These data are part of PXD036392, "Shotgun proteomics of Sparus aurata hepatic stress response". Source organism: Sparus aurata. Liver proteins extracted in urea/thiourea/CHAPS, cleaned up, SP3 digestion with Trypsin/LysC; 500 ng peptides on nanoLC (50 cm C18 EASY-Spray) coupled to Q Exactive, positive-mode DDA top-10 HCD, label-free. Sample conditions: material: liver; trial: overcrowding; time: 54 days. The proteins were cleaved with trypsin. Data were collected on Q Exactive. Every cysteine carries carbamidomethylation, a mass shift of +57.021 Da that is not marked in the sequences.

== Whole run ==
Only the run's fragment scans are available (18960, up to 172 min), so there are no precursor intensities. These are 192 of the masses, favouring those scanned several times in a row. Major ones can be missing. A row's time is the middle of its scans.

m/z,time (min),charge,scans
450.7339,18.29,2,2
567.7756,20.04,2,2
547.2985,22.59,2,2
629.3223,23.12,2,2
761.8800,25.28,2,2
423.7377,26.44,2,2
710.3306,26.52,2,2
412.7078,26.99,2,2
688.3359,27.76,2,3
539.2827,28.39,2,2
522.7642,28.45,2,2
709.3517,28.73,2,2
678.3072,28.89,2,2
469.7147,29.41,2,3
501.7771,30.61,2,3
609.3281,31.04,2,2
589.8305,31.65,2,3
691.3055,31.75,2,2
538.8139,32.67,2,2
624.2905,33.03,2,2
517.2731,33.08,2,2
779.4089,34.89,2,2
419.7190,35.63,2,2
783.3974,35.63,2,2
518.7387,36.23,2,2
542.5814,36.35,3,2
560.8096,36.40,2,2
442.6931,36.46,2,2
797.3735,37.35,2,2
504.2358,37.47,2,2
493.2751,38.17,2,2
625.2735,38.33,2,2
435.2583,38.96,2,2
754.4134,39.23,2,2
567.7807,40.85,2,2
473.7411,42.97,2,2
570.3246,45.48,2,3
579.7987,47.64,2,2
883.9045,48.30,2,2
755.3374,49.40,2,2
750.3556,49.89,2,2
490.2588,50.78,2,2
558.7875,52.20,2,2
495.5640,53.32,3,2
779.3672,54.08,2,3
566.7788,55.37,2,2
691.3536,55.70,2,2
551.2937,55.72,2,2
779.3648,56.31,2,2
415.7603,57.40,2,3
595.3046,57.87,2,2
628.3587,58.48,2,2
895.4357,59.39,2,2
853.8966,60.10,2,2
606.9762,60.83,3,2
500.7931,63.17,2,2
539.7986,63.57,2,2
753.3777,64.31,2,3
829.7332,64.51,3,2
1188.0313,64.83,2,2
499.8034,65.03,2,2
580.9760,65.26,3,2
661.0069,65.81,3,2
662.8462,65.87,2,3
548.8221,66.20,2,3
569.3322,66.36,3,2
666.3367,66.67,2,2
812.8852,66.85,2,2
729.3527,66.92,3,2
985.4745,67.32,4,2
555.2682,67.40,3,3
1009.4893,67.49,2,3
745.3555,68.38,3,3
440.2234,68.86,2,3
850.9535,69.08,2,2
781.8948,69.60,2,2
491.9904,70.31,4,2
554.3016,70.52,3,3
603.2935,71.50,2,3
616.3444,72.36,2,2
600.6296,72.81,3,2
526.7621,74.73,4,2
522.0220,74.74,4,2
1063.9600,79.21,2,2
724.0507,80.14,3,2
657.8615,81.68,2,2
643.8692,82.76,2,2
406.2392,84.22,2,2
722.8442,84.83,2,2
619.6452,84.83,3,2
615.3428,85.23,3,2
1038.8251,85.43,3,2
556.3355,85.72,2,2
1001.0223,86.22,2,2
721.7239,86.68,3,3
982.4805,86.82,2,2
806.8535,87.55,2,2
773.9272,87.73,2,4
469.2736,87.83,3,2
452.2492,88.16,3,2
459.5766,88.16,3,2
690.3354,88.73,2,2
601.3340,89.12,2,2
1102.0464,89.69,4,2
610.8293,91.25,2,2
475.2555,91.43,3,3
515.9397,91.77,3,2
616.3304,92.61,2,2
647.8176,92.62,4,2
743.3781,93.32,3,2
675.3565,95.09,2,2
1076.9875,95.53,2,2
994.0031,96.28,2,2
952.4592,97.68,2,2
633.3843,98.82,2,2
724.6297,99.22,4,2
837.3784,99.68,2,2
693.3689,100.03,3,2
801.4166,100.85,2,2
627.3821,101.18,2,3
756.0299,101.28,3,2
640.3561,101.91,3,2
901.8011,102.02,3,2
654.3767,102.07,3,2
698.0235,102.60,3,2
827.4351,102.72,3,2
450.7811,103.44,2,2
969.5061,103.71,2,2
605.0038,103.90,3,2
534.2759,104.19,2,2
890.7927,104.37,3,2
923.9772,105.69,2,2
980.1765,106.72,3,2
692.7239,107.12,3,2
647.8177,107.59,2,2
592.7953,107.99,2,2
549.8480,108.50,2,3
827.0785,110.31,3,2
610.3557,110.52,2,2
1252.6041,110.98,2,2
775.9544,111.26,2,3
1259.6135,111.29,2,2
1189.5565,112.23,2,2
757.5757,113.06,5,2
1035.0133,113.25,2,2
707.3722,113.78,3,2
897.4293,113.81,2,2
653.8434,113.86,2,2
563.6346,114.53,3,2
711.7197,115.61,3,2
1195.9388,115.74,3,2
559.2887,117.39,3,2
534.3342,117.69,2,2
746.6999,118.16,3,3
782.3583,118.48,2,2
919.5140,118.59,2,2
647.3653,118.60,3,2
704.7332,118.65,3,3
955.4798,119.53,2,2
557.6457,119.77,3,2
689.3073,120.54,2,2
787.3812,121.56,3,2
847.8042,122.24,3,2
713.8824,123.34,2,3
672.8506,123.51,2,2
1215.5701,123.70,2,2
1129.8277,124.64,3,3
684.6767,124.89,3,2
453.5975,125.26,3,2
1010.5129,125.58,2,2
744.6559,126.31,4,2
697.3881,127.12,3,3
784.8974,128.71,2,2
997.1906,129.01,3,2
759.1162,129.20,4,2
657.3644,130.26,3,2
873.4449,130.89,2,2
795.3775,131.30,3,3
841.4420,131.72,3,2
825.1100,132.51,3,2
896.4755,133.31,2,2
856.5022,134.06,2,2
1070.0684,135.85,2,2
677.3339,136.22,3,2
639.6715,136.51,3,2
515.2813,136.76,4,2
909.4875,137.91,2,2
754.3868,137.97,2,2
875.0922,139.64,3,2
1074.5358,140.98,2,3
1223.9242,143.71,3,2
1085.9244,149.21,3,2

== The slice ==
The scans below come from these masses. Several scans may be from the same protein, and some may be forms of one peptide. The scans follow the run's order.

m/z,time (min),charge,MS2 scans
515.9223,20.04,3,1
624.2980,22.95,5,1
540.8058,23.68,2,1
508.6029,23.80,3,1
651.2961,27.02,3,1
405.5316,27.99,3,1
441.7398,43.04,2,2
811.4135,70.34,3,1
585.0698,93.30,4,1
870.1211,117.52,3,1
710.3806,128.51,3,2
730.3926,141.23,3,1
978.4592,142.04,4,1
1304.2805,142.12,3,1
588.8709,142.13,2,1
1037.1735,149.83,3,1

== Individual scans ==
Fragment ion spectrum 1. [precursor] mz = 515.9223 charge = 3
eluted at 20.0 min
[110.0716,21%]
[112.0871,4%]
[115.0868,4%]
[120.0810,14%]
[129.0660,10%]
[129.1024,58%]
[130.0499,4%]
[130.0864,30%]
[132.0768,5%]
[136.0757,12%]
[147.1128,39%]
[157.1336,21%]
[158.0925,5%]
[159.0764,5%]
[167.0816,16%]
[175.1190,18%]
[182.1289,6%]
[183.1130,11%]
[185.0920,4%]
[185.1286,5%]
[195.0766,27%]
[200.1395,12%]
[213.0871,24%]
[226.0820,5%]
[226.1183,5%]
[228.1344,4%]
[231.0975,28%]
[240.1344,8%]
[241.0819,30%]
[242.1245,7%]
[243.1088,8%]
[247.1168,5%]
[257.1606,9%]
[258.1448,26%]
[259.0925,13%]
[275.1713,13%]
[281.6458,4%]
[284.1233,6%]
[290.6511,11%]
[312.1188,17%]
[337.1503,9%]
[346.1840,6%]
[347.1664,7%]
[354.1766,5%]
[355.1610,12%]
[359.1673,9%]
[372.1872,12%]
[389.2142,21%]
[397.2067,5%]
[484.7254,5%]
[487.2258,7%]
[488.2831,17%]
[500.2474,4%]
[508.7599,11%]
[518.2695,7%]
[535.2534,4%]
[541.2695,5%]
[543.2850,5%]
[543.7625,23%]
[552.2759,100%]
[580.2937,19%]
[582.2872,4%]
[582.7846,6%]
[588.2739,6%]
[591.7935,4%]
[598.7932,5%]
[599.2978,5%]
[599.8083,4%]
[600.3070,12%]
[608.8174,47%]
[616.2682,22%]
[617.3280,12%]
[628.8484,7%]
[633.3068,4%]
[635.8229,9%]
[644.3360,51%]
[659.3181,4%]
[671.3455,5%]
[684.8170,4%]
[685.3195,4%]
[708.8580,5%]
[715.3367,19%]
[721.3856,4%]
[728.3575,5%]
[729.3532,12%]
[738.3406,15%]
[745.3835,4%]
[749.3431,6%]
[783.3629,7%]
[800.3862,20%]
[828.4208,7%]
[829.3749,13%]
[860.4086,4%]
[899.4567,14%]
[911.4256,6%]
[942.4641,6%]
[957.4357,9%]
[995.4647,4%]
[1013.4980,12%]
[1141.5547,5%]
Best candidate: EEALSRDQEVNQK
Posterior probability: 99%
From: Monocarboxylate transporter 10 (SLC16A10, A0A671U0U4)
Matched peaks:
ion	m/z
y1+	147.1128
y2+	275.1713
y3+	389.2142
y4+	488.2831
y5+	617.3280
y6+	745.3835
y7+	860.4086
y8++	508.7599
y9++	552.2759
y10++	608.8174
y11++	644.3360
y12++	708.8580
b2+	259.0925
y1-H2O+	129.1024
y1-NH3+	130.0864
y2-H2O+	257.1606
y2-NH3+	258.1448
y3-NH3+	372.1872
y6-NH3+	728.3575
y8-NH3++	500.2474
y9-NH3++	543.7625
y10-H2O++	599.8083
y11-NH3++	635.8229
b2-H2O+	241.0819
b3-H2O+	312.1188
b7-H2O+	783.3629
b8-H2O+	911.4256
a2+	231.0975
AL-CO internal	157.1336
AL internal	185.1286
NQ internal	243.1088
SRD internal	359.1673
SRDQ internal	487.2258
immonium R-NH3	112.0871

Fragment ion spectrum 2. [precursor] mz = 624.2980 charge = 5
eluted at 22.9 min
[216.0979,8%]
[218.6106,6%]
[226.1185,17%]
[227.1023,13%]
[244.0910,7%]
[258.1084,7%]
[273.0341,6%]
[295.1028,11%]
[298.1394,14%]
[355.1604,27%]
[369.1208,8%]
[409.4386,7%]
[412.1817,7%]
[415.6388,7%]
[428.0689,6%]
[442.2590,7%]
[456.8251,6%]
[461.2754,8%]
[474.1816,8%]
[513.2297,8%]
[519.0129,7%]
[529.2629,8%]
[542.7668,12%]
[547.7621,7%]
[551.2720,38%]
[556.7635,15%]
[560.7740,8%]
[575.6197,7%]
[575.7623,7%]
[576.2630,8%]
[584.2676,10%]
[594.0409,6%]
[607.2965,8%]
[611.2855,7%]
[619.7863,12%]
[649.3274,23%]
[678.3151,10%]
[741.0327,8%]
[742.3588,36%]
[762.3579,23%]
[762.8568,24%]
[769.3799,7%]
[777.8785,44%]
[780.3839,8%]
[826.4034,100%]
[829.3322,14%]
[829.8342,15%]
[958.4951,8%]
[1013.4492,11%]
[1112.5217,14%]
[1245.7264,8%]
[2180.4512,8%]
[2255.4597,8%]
Best candidate: PEANTAGKDEVPAGEPAGEPAEERRPEGEK
Posterior probability: 90%
From: Monocarboxylate transporter 10 (SLC16A10, A0A671U0U4)
Matched peaks:
ion	m/z
y11++	649.3274
y13++	742.3588
y14++	777.8785
y15++	826.4034
y15+++	551.2720
b2+	227.1023
b3+	298.1394
b4+	412.1817
b5+	513.2297
b6+	584.2676
b8+	769.3799
b10+	1013.4492
b11+	1112.5217
b11++	556.7635
b11-H2O++	547.7621
NT internal	216.0979
PAG internal	226.1185
AGE internal	258.1084
PAGE internal	355.1604

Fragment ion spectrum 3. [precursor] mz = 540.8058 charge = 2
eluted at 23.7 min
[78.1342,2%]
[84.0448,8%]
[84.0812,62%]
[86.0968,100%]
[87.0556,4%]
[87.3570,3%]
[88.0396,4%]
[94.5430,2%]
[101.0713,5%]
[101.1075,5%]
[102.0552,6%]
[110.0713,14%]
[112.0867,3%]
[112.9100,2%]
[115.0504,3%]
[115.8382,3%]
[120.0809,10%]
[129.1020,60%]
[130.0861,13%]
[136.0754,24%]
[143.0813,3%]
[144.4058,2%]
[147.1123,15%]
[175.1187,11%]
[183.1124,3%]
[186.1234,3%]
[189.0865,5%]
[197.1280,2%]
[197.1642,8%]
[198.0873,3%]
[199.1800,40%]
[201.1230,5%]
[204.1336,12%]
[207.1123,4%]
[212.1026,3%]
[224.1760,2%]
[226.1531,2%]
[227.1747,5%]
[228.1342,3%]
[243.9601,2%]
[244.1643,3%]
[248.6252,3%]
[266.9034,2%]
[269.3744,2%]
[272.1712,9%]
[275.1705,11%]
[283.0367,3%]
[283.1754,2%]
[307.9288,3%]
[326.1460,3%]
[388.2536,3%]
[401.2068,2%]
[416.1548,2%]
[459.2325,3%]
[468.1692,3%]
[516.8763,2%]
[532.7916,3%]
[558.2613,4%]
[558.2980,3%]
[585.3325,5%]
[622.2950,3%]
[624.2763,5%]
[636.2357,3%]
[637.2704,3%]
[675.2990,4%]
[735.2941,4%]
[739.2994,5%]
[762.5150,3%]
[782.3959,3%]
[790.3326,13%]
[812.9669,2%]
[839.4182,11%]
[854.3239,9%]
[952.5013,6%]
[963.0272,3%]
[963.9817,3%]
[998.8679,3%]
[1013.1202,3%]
Best candidate: KLGSGSYLAGK
Posterior probability: 99%
From: a variant or close relative of Glutathione S-transferase rho (LOC115578778, A0A671U4W1)
Matched peaks:
ion	m/z
y1+	147.1123
y2+	204.1336
y3+	275.1705
y4+	388.2536
y8+	782.3959
y9+	839.4182
y10+	952.5013
y1-H2O+	129.1020
y1-NH3+	130.0861
y2-H2O+	186.1234
b2-H2O+	224.1760
b10-NH3++	459.2325
a1+	101.1075
immonium K-NH3	84.0812
immonium L/I	86.0968
immonium Y	136.0754

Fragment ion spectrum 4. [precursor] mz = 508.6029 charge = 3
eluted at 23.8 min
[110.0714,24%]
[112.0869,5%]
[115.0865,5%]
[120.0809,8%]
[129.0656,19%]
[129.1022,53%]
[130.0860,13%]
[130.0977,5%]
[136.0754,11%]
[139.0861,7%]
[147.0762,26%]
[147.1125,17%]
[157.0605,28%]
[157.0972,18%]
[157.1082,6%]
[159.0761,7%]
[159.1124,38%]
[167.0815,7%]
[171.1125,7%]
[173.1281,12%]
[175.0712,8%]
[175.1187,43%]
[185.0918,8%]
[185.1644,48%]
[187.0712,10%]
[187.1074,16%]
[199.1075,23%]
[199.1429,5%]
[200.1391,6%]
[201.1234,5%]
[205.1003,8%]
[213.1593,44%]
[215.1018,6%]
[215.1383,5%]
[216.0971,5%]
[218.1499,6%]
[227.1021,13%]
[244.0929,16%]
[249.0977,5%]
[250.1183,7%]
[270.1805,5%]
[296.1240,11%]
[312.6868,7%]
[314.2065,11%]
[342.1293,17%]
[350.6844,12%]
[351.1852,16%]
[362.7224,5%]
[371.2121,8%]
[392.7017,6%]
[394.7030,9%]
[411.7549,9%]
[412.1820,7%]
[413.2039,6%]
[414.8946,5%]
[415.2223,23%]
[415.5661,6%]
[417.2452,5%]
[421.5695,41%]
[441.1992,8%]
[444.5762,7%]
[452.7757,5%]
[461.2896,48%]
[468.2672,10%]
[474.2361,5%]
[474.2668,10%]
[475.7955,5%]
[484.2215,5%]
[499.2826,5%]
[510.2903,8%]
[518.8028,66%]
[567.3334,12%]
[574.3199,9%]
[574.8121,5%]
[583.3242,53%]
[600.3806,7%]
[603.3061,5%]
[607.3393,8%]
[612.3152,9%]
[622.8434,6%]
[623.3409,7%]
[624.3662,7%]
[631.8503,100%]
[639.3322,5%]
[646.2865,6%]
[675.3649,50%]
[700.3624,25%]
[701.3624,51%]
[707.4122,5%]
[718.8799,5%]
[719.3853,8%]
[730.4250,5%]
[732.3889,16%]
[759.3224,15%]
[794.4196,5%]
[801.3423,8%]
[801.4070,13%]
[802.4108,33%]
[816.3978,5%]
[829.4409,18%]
Best candidate: SSSPEDVVVVHGRR
Posterior probability: 99%
From: Acetyl-CoA acyltransferase 1 (ACAA1, A0A671VMM4)
Matched peaks:
ion	m/z
y1+	175.1187
y5+	624.3662
y5++	312.6868
y7++	411.7549
y8++	461.2896
y9++	518.8028
y10++	583.3242
y11++	631.8503
y11+++	421.5695
y12++	675.3649
y13++	718.8799
b2+	175.0712
y1-H2O+	157.1082
y3-NH3+	371.2121
y5-NH3+	607.3393
y8-NH3++	452.7757
y9-NH3++	510.2903
y10-H2O++	574.3199
y10-NH3++	574.8121
y11-H2O++	622.8434
y11-NH3++	623.3409
b2-H2O+	157.0605
b3-H2O+	244.0929
a2+	147.0762
PED internal	342.1293
HGR internal	351.1852
PEDV internal	441.1992
PEDVVV internal	639.3322
immonium H	110.0714
immonium R-NH3	112.0869
y13++ isotope	719.3853

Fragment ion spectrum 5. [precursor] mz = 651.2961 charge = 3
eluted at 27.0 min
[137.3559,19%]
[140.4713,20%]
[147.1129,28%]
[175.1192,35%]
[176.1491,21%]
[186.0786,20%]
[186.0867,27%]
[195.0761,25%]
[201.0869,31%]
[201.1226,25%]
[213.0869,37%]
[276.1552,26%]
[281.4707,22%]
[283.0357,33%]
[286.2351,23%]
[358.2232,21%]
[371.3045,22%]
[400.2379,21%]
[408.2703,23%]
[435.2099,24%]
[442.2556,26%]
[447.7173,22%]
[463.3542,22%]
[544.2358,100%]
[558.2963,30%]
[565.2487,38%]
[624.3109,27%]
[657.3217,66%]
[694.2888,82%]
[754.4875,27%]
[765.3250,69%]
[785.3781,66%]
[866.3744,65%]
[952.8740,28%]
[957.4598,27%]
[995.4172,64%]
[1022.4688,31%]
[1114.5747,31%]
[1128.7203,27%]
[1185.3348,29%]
Best candidate: EREELQTAETAESDSEK
Posterior probability: 99%
From: Family with sequence similarity 114 member A2 (FAM114A2, A0A671TR95)
Matched peaks:
ion	m/z
y1+	147.1129
y2+	276.1552
y5+	565.2487
y6+	694.2888
y7+	765.3250
y8+	866.3744
y9+	995.4172
b4+	544.2358
b5+	657.3217
b6+	785.3781
b8+	957.4598
AE internal	201.0869

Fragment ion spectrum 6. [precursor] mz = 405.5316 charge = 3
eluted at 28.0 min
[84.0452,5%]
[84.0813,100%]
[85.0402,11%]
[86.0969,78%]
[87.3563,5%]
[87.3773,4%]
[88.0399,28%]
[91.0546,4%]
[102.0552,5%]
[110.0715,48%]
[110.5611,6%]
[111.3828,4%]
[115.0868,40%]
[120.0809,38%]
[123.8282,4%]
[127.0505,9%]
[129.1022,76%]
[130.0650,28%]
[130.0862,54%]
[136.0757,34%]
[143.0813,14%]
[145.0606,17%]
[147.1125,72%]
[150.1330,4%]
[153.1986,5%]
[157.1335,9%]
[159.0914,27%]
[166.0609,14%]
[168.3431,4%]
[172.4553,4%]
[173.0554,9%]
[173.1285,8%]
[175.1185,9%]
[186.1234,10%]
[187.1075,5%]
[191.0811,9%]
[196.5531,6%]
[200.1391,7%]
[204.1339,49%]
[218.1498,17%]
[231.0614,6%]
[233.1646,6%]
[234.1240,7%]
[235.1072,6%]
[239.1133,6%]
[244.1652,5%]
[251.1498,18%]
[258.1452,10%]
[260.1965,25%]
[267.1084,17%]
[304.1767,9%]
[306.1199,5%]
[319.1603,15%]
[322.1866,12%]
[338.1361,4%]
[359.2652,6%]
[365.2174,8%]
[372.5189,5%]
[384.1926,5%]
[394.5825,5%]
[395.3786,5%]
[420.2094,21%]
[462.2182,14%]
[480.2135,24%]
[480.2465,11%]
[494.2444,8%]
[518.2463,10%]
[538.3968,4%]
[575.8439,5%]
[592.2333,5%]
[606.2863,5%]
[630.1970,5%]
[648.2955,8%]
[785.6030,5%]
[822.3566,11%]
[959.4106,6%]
Best candidate: AAIHESWTDGK
Posterior probability: 99%
From: Actinin alpha 4 (ACTN4, A0A671WKF9)
Matched peaks:
ion	m/z
y1+	147.1125
y2+	204.1339
y3+	319.1603
y4+	420.2094
y5+	606.2863
y7+	822.3566
y8+	959.4106
y8++	480.2135
b2+	143.0813
y1-H2O+	129.1022
y1-NH3+	130.0862
y2-H2O+	186.1234
y2-NH3+	187.1075
a2+	115.0868
AIH internal	322.1866
immonium E-H2O	84.0452
immonium K-NH3	84.0813
immonium L/I	86.0969
immonium D	88.0399
immonium E	102.0552
immonium H	110.0715
immonium W	159.0914

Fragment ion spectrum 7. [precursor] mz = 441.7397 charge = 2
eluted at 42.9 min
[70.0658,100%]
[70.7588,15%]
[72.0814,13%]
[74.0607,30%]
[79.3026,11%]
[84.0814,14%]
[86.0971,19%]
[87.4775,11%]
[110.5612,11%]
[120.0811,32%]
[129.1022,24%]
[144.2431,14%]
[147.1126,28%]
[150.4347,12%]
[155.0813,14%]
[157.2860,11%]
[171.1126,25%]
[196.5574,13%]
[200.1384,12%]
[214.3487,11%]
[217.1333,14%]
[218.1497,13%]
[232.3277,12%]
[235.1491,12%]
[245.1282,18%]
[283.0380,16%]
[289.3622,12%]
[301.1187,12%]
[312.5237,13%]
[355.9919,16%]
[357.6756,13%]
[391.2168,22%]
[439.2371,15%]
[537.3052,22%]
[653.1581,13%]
Best candidate: unidentified

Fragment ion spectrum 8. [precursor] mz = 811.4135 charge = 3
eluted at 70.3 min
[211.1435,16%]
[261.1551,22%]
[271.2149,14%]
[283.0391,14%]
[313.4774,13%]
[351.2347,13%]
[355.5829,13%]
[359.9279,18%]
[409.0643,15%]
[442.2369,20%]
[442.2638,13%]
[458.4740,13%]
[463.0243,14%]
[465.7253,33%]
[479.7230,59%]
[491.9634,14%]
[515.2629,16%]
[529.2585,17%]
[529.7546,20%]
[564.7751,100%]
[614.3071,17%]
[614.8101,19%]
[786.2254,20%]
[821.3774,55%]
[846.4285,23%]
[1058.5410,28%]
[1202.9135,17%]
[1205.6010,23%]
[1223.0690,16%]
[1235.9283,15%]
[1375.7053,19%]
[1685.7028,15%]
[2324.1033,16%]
Best candidate: IRYESGDHVAVFPTNDSALVNK
Posterior probability: 90%
From: NADPH--cytochrome P450 reductase (POR, A0A671WZZ0)
Matched peaks:
ion	m/z
y2+	261.1551
y10+	1058.5410
y11+	1205.6010
y13+	1375.7053
b7+	821.3774
b8++	479.7230
b9++	529.2585
b10++	564.7751
b11++	614.3071
b11++ isotope	614.8101

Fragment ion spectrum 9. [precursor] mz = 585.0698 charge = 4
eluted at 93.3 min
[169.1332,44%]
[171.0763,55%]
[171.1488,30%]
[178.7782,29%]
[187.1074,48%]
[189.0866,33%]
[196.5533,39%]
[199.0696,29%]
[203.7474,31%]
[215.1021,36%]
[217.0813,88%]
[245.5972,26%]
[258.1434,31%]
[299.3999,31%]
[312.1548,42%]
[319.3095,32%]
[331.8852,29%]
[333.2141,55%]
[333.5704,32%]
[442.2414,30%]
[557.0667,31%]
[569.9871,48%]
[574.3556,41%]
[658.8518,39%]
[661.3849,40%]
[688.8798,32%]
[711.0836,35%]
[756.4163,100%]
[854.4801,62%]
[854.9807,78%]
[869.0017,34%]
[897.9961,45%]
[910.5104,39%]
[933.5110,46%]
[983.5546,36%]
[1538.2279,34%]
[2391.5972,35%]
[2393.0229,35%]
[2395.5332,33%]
Best candidate: GVTDVASPVDVRVPFHSLQSVK
Posterior probability: 90%
From: Carboxypeptidase A1 (CPA1, A0A671V097)
Matched peaks:
ion	m/z
y3+	333.2141
y5+	574.3556
y6+	661.3849
y13++	756.4163
y15++	854.4801
y15+++	569.9871
y16++	897.9961
y17++	933.5110
b3+	258.1434
PVD internal	312.1548
y15++ isotope	854.9807

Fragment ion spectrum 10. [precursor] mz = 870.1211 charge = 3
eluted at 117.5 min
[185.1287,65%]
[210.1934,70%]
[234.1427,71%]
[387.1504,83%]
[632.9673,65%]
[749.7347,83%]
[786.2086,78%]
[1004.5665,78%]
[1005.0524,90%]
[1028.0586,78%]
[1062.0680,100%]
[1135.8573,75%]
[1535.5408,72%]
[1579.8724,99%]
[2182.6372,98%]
Best candidate: VDDGVDSLEVASSLGVDHQVIVGAVK
Posterior probability: 60%
From: Phenylalanine--tRNA ligase alpha subunit (FARSA, A0A671Y4H1), if the peptide is right
Matched peaks:
ion	m/z
y16+	1579.8724
y20++	1004.5665
y21++	1062.0680
b4+	387.1504

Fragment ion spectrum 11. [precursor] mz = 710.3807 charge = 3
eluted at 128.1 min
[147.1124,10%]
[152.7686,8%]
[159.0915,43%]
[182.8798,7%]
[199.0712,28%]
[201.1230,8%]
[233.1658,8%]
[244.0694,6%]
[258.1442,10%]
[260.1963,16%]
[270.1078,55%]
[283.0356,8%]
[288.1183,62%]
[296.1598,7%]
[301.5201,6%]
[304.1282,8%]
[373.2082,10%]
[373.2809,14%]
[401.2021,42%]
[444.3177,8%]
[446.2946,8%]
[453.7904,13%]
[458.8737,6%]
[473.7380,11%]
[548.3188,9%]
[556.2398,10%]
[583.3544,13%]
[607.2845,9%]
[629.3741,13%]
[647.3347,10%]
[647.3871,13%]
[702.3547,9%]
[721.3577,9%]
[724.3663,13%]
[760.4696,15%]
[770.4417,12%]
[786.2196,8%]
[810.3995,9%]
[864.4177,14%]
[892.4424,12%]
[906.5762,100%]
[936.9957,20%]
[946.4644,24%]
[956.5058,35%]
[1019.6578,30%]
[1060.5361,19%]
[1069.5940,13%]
Best candidate: SGLSAERYPVLGEYYALLK
Posterior probability: 99%
From: Glutathione S-transferase rho (LOC115578778, A0A671U4W1)
Matched peaks:
ion	m/z
y1+	147.1124
y2+	260.1963
y3+	373.2809
y4+	444.3177
y6+	770.4417
y8+	956.5058
y9+	1069.5940
b3+	258.1442
b8+	864.4177
b10+	1060.5361

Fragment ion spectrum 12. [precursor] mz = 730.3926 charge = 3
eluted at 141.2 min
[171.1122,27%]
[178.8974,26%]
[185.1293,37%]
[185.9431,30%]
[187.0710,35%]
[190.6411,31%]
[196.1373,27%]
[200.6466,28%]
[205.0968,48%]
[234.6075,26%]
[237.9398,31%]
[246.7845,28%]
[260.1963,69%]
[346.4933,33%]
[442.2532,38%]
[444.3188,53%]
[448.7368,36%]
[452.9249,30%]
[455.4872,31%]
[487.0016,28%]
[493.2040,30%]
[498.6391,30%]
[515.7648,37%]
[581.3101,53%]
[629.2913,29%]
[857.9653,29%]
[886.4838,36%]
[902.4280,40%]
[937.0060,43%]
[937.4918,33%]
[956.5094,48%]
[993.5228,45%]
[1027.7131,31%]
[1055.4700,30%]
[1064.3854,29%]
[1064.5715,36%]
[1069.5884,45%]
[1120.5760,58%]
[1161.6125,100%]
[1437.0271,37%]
Best candidate: FGLSAERYPVLGEYYALLK
Posterior probability: 90%
From: a variant or close relative of Glutathione S-transferase rho (LOC115578778, A0A671U4W1)
Matched peaks:
ion	m/z
y2+	260.1963
y4+	444.3188
y8+	956.5094
y9+	1069.5884
b2+	205.0968
b10+	1120.5760

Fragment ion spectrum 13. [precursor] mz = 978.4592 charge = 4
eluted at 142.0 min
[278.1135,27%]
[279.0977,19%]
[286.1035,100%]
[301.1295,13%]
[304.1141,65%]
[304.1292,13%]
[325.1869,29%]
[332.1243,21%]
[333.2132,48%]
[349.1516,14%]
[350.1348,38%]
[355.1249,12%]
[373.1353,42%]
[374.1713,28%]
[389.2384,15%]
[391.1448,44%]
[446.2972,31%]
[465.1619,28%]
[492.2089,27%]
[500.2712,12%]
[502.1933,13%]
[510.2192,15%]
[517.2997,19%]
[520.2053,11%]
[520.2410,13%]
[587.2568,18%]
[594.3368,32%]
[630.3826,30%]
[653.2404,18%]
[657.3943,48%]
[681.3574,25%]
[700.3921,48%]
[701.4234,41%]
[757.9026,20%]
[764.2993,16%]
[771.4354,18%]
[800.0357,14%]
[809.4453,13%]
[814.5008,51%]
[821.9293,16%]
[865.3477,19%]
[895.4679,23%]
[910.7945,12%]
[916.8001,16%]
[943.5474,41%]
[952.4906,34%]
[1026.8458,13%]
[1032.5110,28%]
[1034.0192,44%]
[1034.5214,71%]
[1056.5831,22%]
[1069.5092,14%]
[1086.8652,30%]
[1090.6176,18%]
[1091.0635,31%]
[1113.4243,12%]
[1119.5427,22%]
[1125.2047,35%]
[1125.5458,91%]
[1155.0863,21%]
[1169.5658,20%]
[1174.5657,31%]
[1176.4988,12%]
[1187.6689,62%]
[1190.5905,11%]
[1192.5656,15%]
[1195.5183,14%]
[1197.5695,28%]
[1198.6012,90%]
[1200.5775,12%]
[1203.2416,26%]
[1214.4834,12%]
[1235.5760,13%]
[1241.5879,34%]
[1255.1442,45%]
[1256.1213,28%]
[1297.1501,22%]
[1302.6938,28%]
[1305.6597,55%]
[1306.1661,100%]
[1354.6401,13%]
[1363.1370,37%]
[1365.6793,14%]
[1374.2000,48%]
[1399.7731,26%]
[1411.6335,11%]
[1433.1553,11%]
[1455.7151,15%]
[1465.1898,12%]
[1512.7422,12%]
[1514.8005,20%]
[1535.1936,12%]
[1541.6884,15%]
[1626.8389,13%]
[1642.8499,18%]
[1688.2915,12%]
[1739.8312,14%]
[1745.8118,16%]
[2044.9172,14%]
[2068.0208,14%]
Best candidate: STDSFDYANYHTISEIYNFQDMLVRENPNLVSK
Posterior probability: 99%
From: Carboxypeptidase A1 (CPA1, A0A671V097)
Matched peaks:
ion	m/z
y3+	333.2132
y4+	446.2972
y6+	657.3943
y7+	771.4354
y9+	1056.5831
y12+	1399.7731
y12++	700.3921
y13+	1514.8005
y13++	757.9026
y14+	1642.8499
y14++	821.9293
y15++	895.4679
y16++	952.4906
y17++	1034.0192
y19++	1155.0863
y20++	1198.6012
y21++	1255.1442
y22++	1305.6597
y23++	1374.2000
y24++	1455.7151
y25++	1512.7422
y26+++	1032.5110
y27+++	1086.8652
y28+++	1125.2047
y30+++	1203.2416
y31+++	1241.5879
b3+	304.1141
b4+	391.1448
b6+	653.2404
y22-NH3++	1297.1501
y23-NH3++	1365.6793
b3-H2O+	286.1035
b4-H2O+	373.1353
b5-H2O+	520.2053
NY internal	278.1135
DY internal	279.0977
YH internal	301.1295
PNL internal	325.1869
DSF-H2O internal	332.1243
YAN internal	349.1516
DSF internal	350.1348
DSFD internal	465.1619
EIYN internal	520.2410
y17++ isotope	1034.5214
y28+++ isotope	1125.5458
y22++ isotope	1306.1661

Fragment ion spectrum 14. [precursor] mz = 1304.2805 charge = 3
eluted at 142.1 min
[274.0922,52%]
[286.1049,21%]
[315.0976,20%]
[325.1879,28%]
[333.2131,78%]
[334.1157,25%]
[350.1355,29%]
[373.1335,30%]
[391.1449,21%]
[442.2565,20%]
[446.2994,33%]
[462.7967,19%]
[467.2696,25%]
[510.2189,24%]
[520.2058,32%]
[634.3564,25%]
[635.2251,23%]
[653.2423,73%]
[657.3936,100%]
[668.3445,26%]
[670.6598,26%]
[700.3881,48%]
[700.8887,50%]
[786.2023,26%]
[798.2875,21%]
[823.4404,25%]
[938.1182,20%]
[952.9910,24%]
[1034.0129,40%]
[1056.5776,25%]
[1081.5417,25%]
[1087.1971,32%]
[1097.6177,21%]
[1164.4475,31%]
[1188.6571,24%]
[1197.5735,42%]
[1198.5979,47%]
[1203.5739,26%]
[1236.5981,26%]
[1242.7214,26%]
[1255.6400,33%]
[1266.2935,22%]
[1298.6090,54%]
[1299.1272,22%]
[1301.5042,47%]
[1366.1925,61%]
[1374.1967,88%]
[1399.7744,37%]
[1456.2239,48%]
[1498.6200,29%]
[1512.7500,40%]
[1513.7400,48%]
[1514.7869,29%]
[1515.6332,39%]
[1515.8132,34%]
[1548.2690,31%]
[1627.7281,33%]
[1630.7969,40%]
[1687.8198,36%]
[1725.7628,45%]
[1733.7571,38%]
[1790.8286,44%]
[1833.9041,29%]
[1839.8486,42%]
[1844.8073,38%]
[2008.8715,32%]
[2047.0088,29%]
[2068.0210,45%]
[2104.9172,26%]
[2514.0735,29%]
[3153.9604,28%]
Same neutral mass as scan 13, at another charge and at about the same time. Recurring here: scan 13's y9+, y12+, y12++, y13+, y17++, y20++, y23++ and y25++.
Best candidate: STDSFDYANYHTISEIYNFQDMLVRENPNLVSK
Posterior probability: 90%
From: Carboxypeptidase A1 (CPA1, A0A671V097)
Matched peaks:
ion	m/z
y3+	333.2131
y4+	446.2994
y6+	657.3936
y9+	1056.5776
y12+	1399.7744
y12++	700.3881
y13+	1514.7869
y17++	1034.0129
y20++	1198.5979
y23++	1374.1967
y25++	1512.7500
y26++	1548.2690
b4+	391.1449
b6+	653.2423
b10+	1164.4475
b11+	1301.5042
b13+	1515.6332
b16+	1844.8073
b27++	1627.7281
b3-H2O+	286.1049
b4-H2O+	373.1335
b5-H2O+	520.2058
b6-H2O+	635.2251
b7-H2O+	798.2875
b13-NH3+	1498.6200
precursor-NH3+++	1298.6090
PNL internal	325.1879
DSF internal	350.1355
y12++ isotope	700.8887

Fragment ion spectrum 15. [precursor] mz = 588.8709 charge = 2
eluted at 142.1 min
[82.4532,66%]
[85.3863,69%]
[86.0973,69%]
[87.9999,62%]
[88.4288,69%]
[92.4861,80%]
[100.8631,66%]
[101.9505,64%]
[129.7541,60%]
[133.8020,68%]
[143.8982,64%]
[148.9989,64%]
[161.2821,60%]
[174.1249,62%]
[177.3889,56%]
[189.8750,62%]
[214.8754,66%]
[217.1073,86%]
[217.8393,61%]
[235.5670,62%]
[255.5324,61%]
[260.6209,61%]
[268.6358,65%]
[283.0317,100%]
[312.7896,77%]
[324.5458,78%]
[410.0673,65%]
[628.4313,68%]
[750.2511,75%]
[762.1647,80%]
Best candidate: unknown

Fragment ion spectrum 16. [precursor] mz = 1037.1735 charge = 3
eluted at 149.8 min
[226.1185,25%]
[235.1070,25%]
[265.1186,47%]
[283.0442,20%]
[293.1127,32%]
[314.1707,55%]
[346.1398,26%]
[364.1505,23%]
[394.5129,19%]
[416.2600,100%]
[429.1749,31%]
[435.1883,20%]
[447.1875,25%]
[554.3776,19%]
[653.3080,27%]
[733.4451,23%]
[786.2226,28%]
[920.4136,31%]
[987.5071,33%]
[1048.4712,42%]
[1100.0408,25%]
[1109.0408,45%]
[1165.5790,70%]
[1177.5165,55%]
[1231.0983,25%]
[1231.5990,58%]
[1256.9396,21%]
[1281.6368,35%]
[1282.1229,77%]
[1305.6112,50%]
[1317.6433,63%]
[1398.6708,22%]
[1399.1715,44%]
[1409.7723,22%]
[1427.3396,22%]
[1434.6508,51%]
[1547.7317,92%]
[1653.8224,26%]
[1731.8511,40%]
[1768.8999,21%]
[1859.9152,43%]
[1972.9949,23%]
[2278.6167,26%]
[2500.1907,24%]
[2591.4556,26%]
Best candidate: AIEYATMIEDLQALLEKEQEEMDAVAR
Posterior probability: 99%
From: Carboxypeptidase A1 (CPA1, A0A671V097)
Matched peaks:
ion	m/z
y4+	416.2600
y8+	920.4136
y9+	1048.4712
y10+	1177.5165
y11+	1305.6112
y11++	653.3080
y12+	1434.6508
y13+	1547.7317
y15+	1731.8511
y16+	1859.9152
y17+	1972.9949
y19++	1109.0408
y20++	1165.5790
y21++	1231.0983
y24++	1398.6708
b3+	314.1707
y19-H2O++	1100.0408
YA internal	235.1070
EY-CO internal	265.1186
EY internal	293.1127
EYA-H2O internal	346.1398
EYA internal	364.1505
y21++ isotope	1231.5990
y24++ isotope	1399.1715

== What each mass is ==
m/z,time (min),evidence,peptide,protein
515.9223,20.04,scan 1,EEALSRDQEVNQK,SLC16A10
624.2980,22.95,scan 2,PEANTAGKDEVPAGEPAGEPAEERRPEGEK,SLC16A10
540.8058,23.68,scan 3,KLGSGSYLAGK,a variant or close relative of Glutathione S-transferase rho (A0A671U4W1)
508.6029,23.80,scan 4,SSSPEDVVVVHGRR,ACAA1
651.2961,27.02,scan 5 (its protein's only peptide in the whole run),EREELQTAETAESDSEK,FAM114A2 (rests on one peptide)
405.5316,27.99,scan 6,AAIHESWTDGK,ACTN4
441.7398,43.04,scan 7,not assigned,-
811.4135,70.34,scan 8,IRYESGDHVAVFPTNDSALVNK,POR
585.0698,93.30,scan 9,GVTDVASPVDVRVPFHSLQSVK,CPA1
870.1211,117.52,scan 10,VDDGVDSLEVASSLGVDHQVIVGAVK (uncertain),"FARSA, if the peptide is right"
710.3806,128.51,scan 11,SGLSAERYPVLGEYYALLK,Glutathione S-transferase rho (A0A671U4W1)
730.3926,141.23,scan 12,FGLSAERYPVLGEYYALLK,a variant or close relative of Glutathione S-transferase rho (A0A671U4W1)
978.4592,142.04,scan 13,STDSFDYANYHTISEIYNFQDMLVRENPNLVSK,CPA1
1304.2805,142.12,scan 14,STDSFDYANYHTISEIYNFQDMLVRENPNLVSK,CPA1
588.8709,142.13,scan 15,not assigned,-
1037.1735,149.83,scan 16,AIEYATMIEDLQALLEKEQEEMDAVAR,CPA1

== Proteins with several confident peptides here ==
- Scans 1 and 2: 2 peptides of Monocarboxylate transporter 10 (SLC16A10, A0A671U0U4). These scans cover residues 2-31 and 463-475 of its 495 residues.
- Scans 3, 11 and 12: 3 peptides of Glutathione S-transferase rho (LOC115578778, A0A671U4W1) or of its close relatives.
- Scans 9, 13, 14 and 16: 3 peptides of Carboxypeptidase A1 (CPA1, A0A671V097). These scans cover residues 67-88, 95-121 and 127-159 of its 432 residues.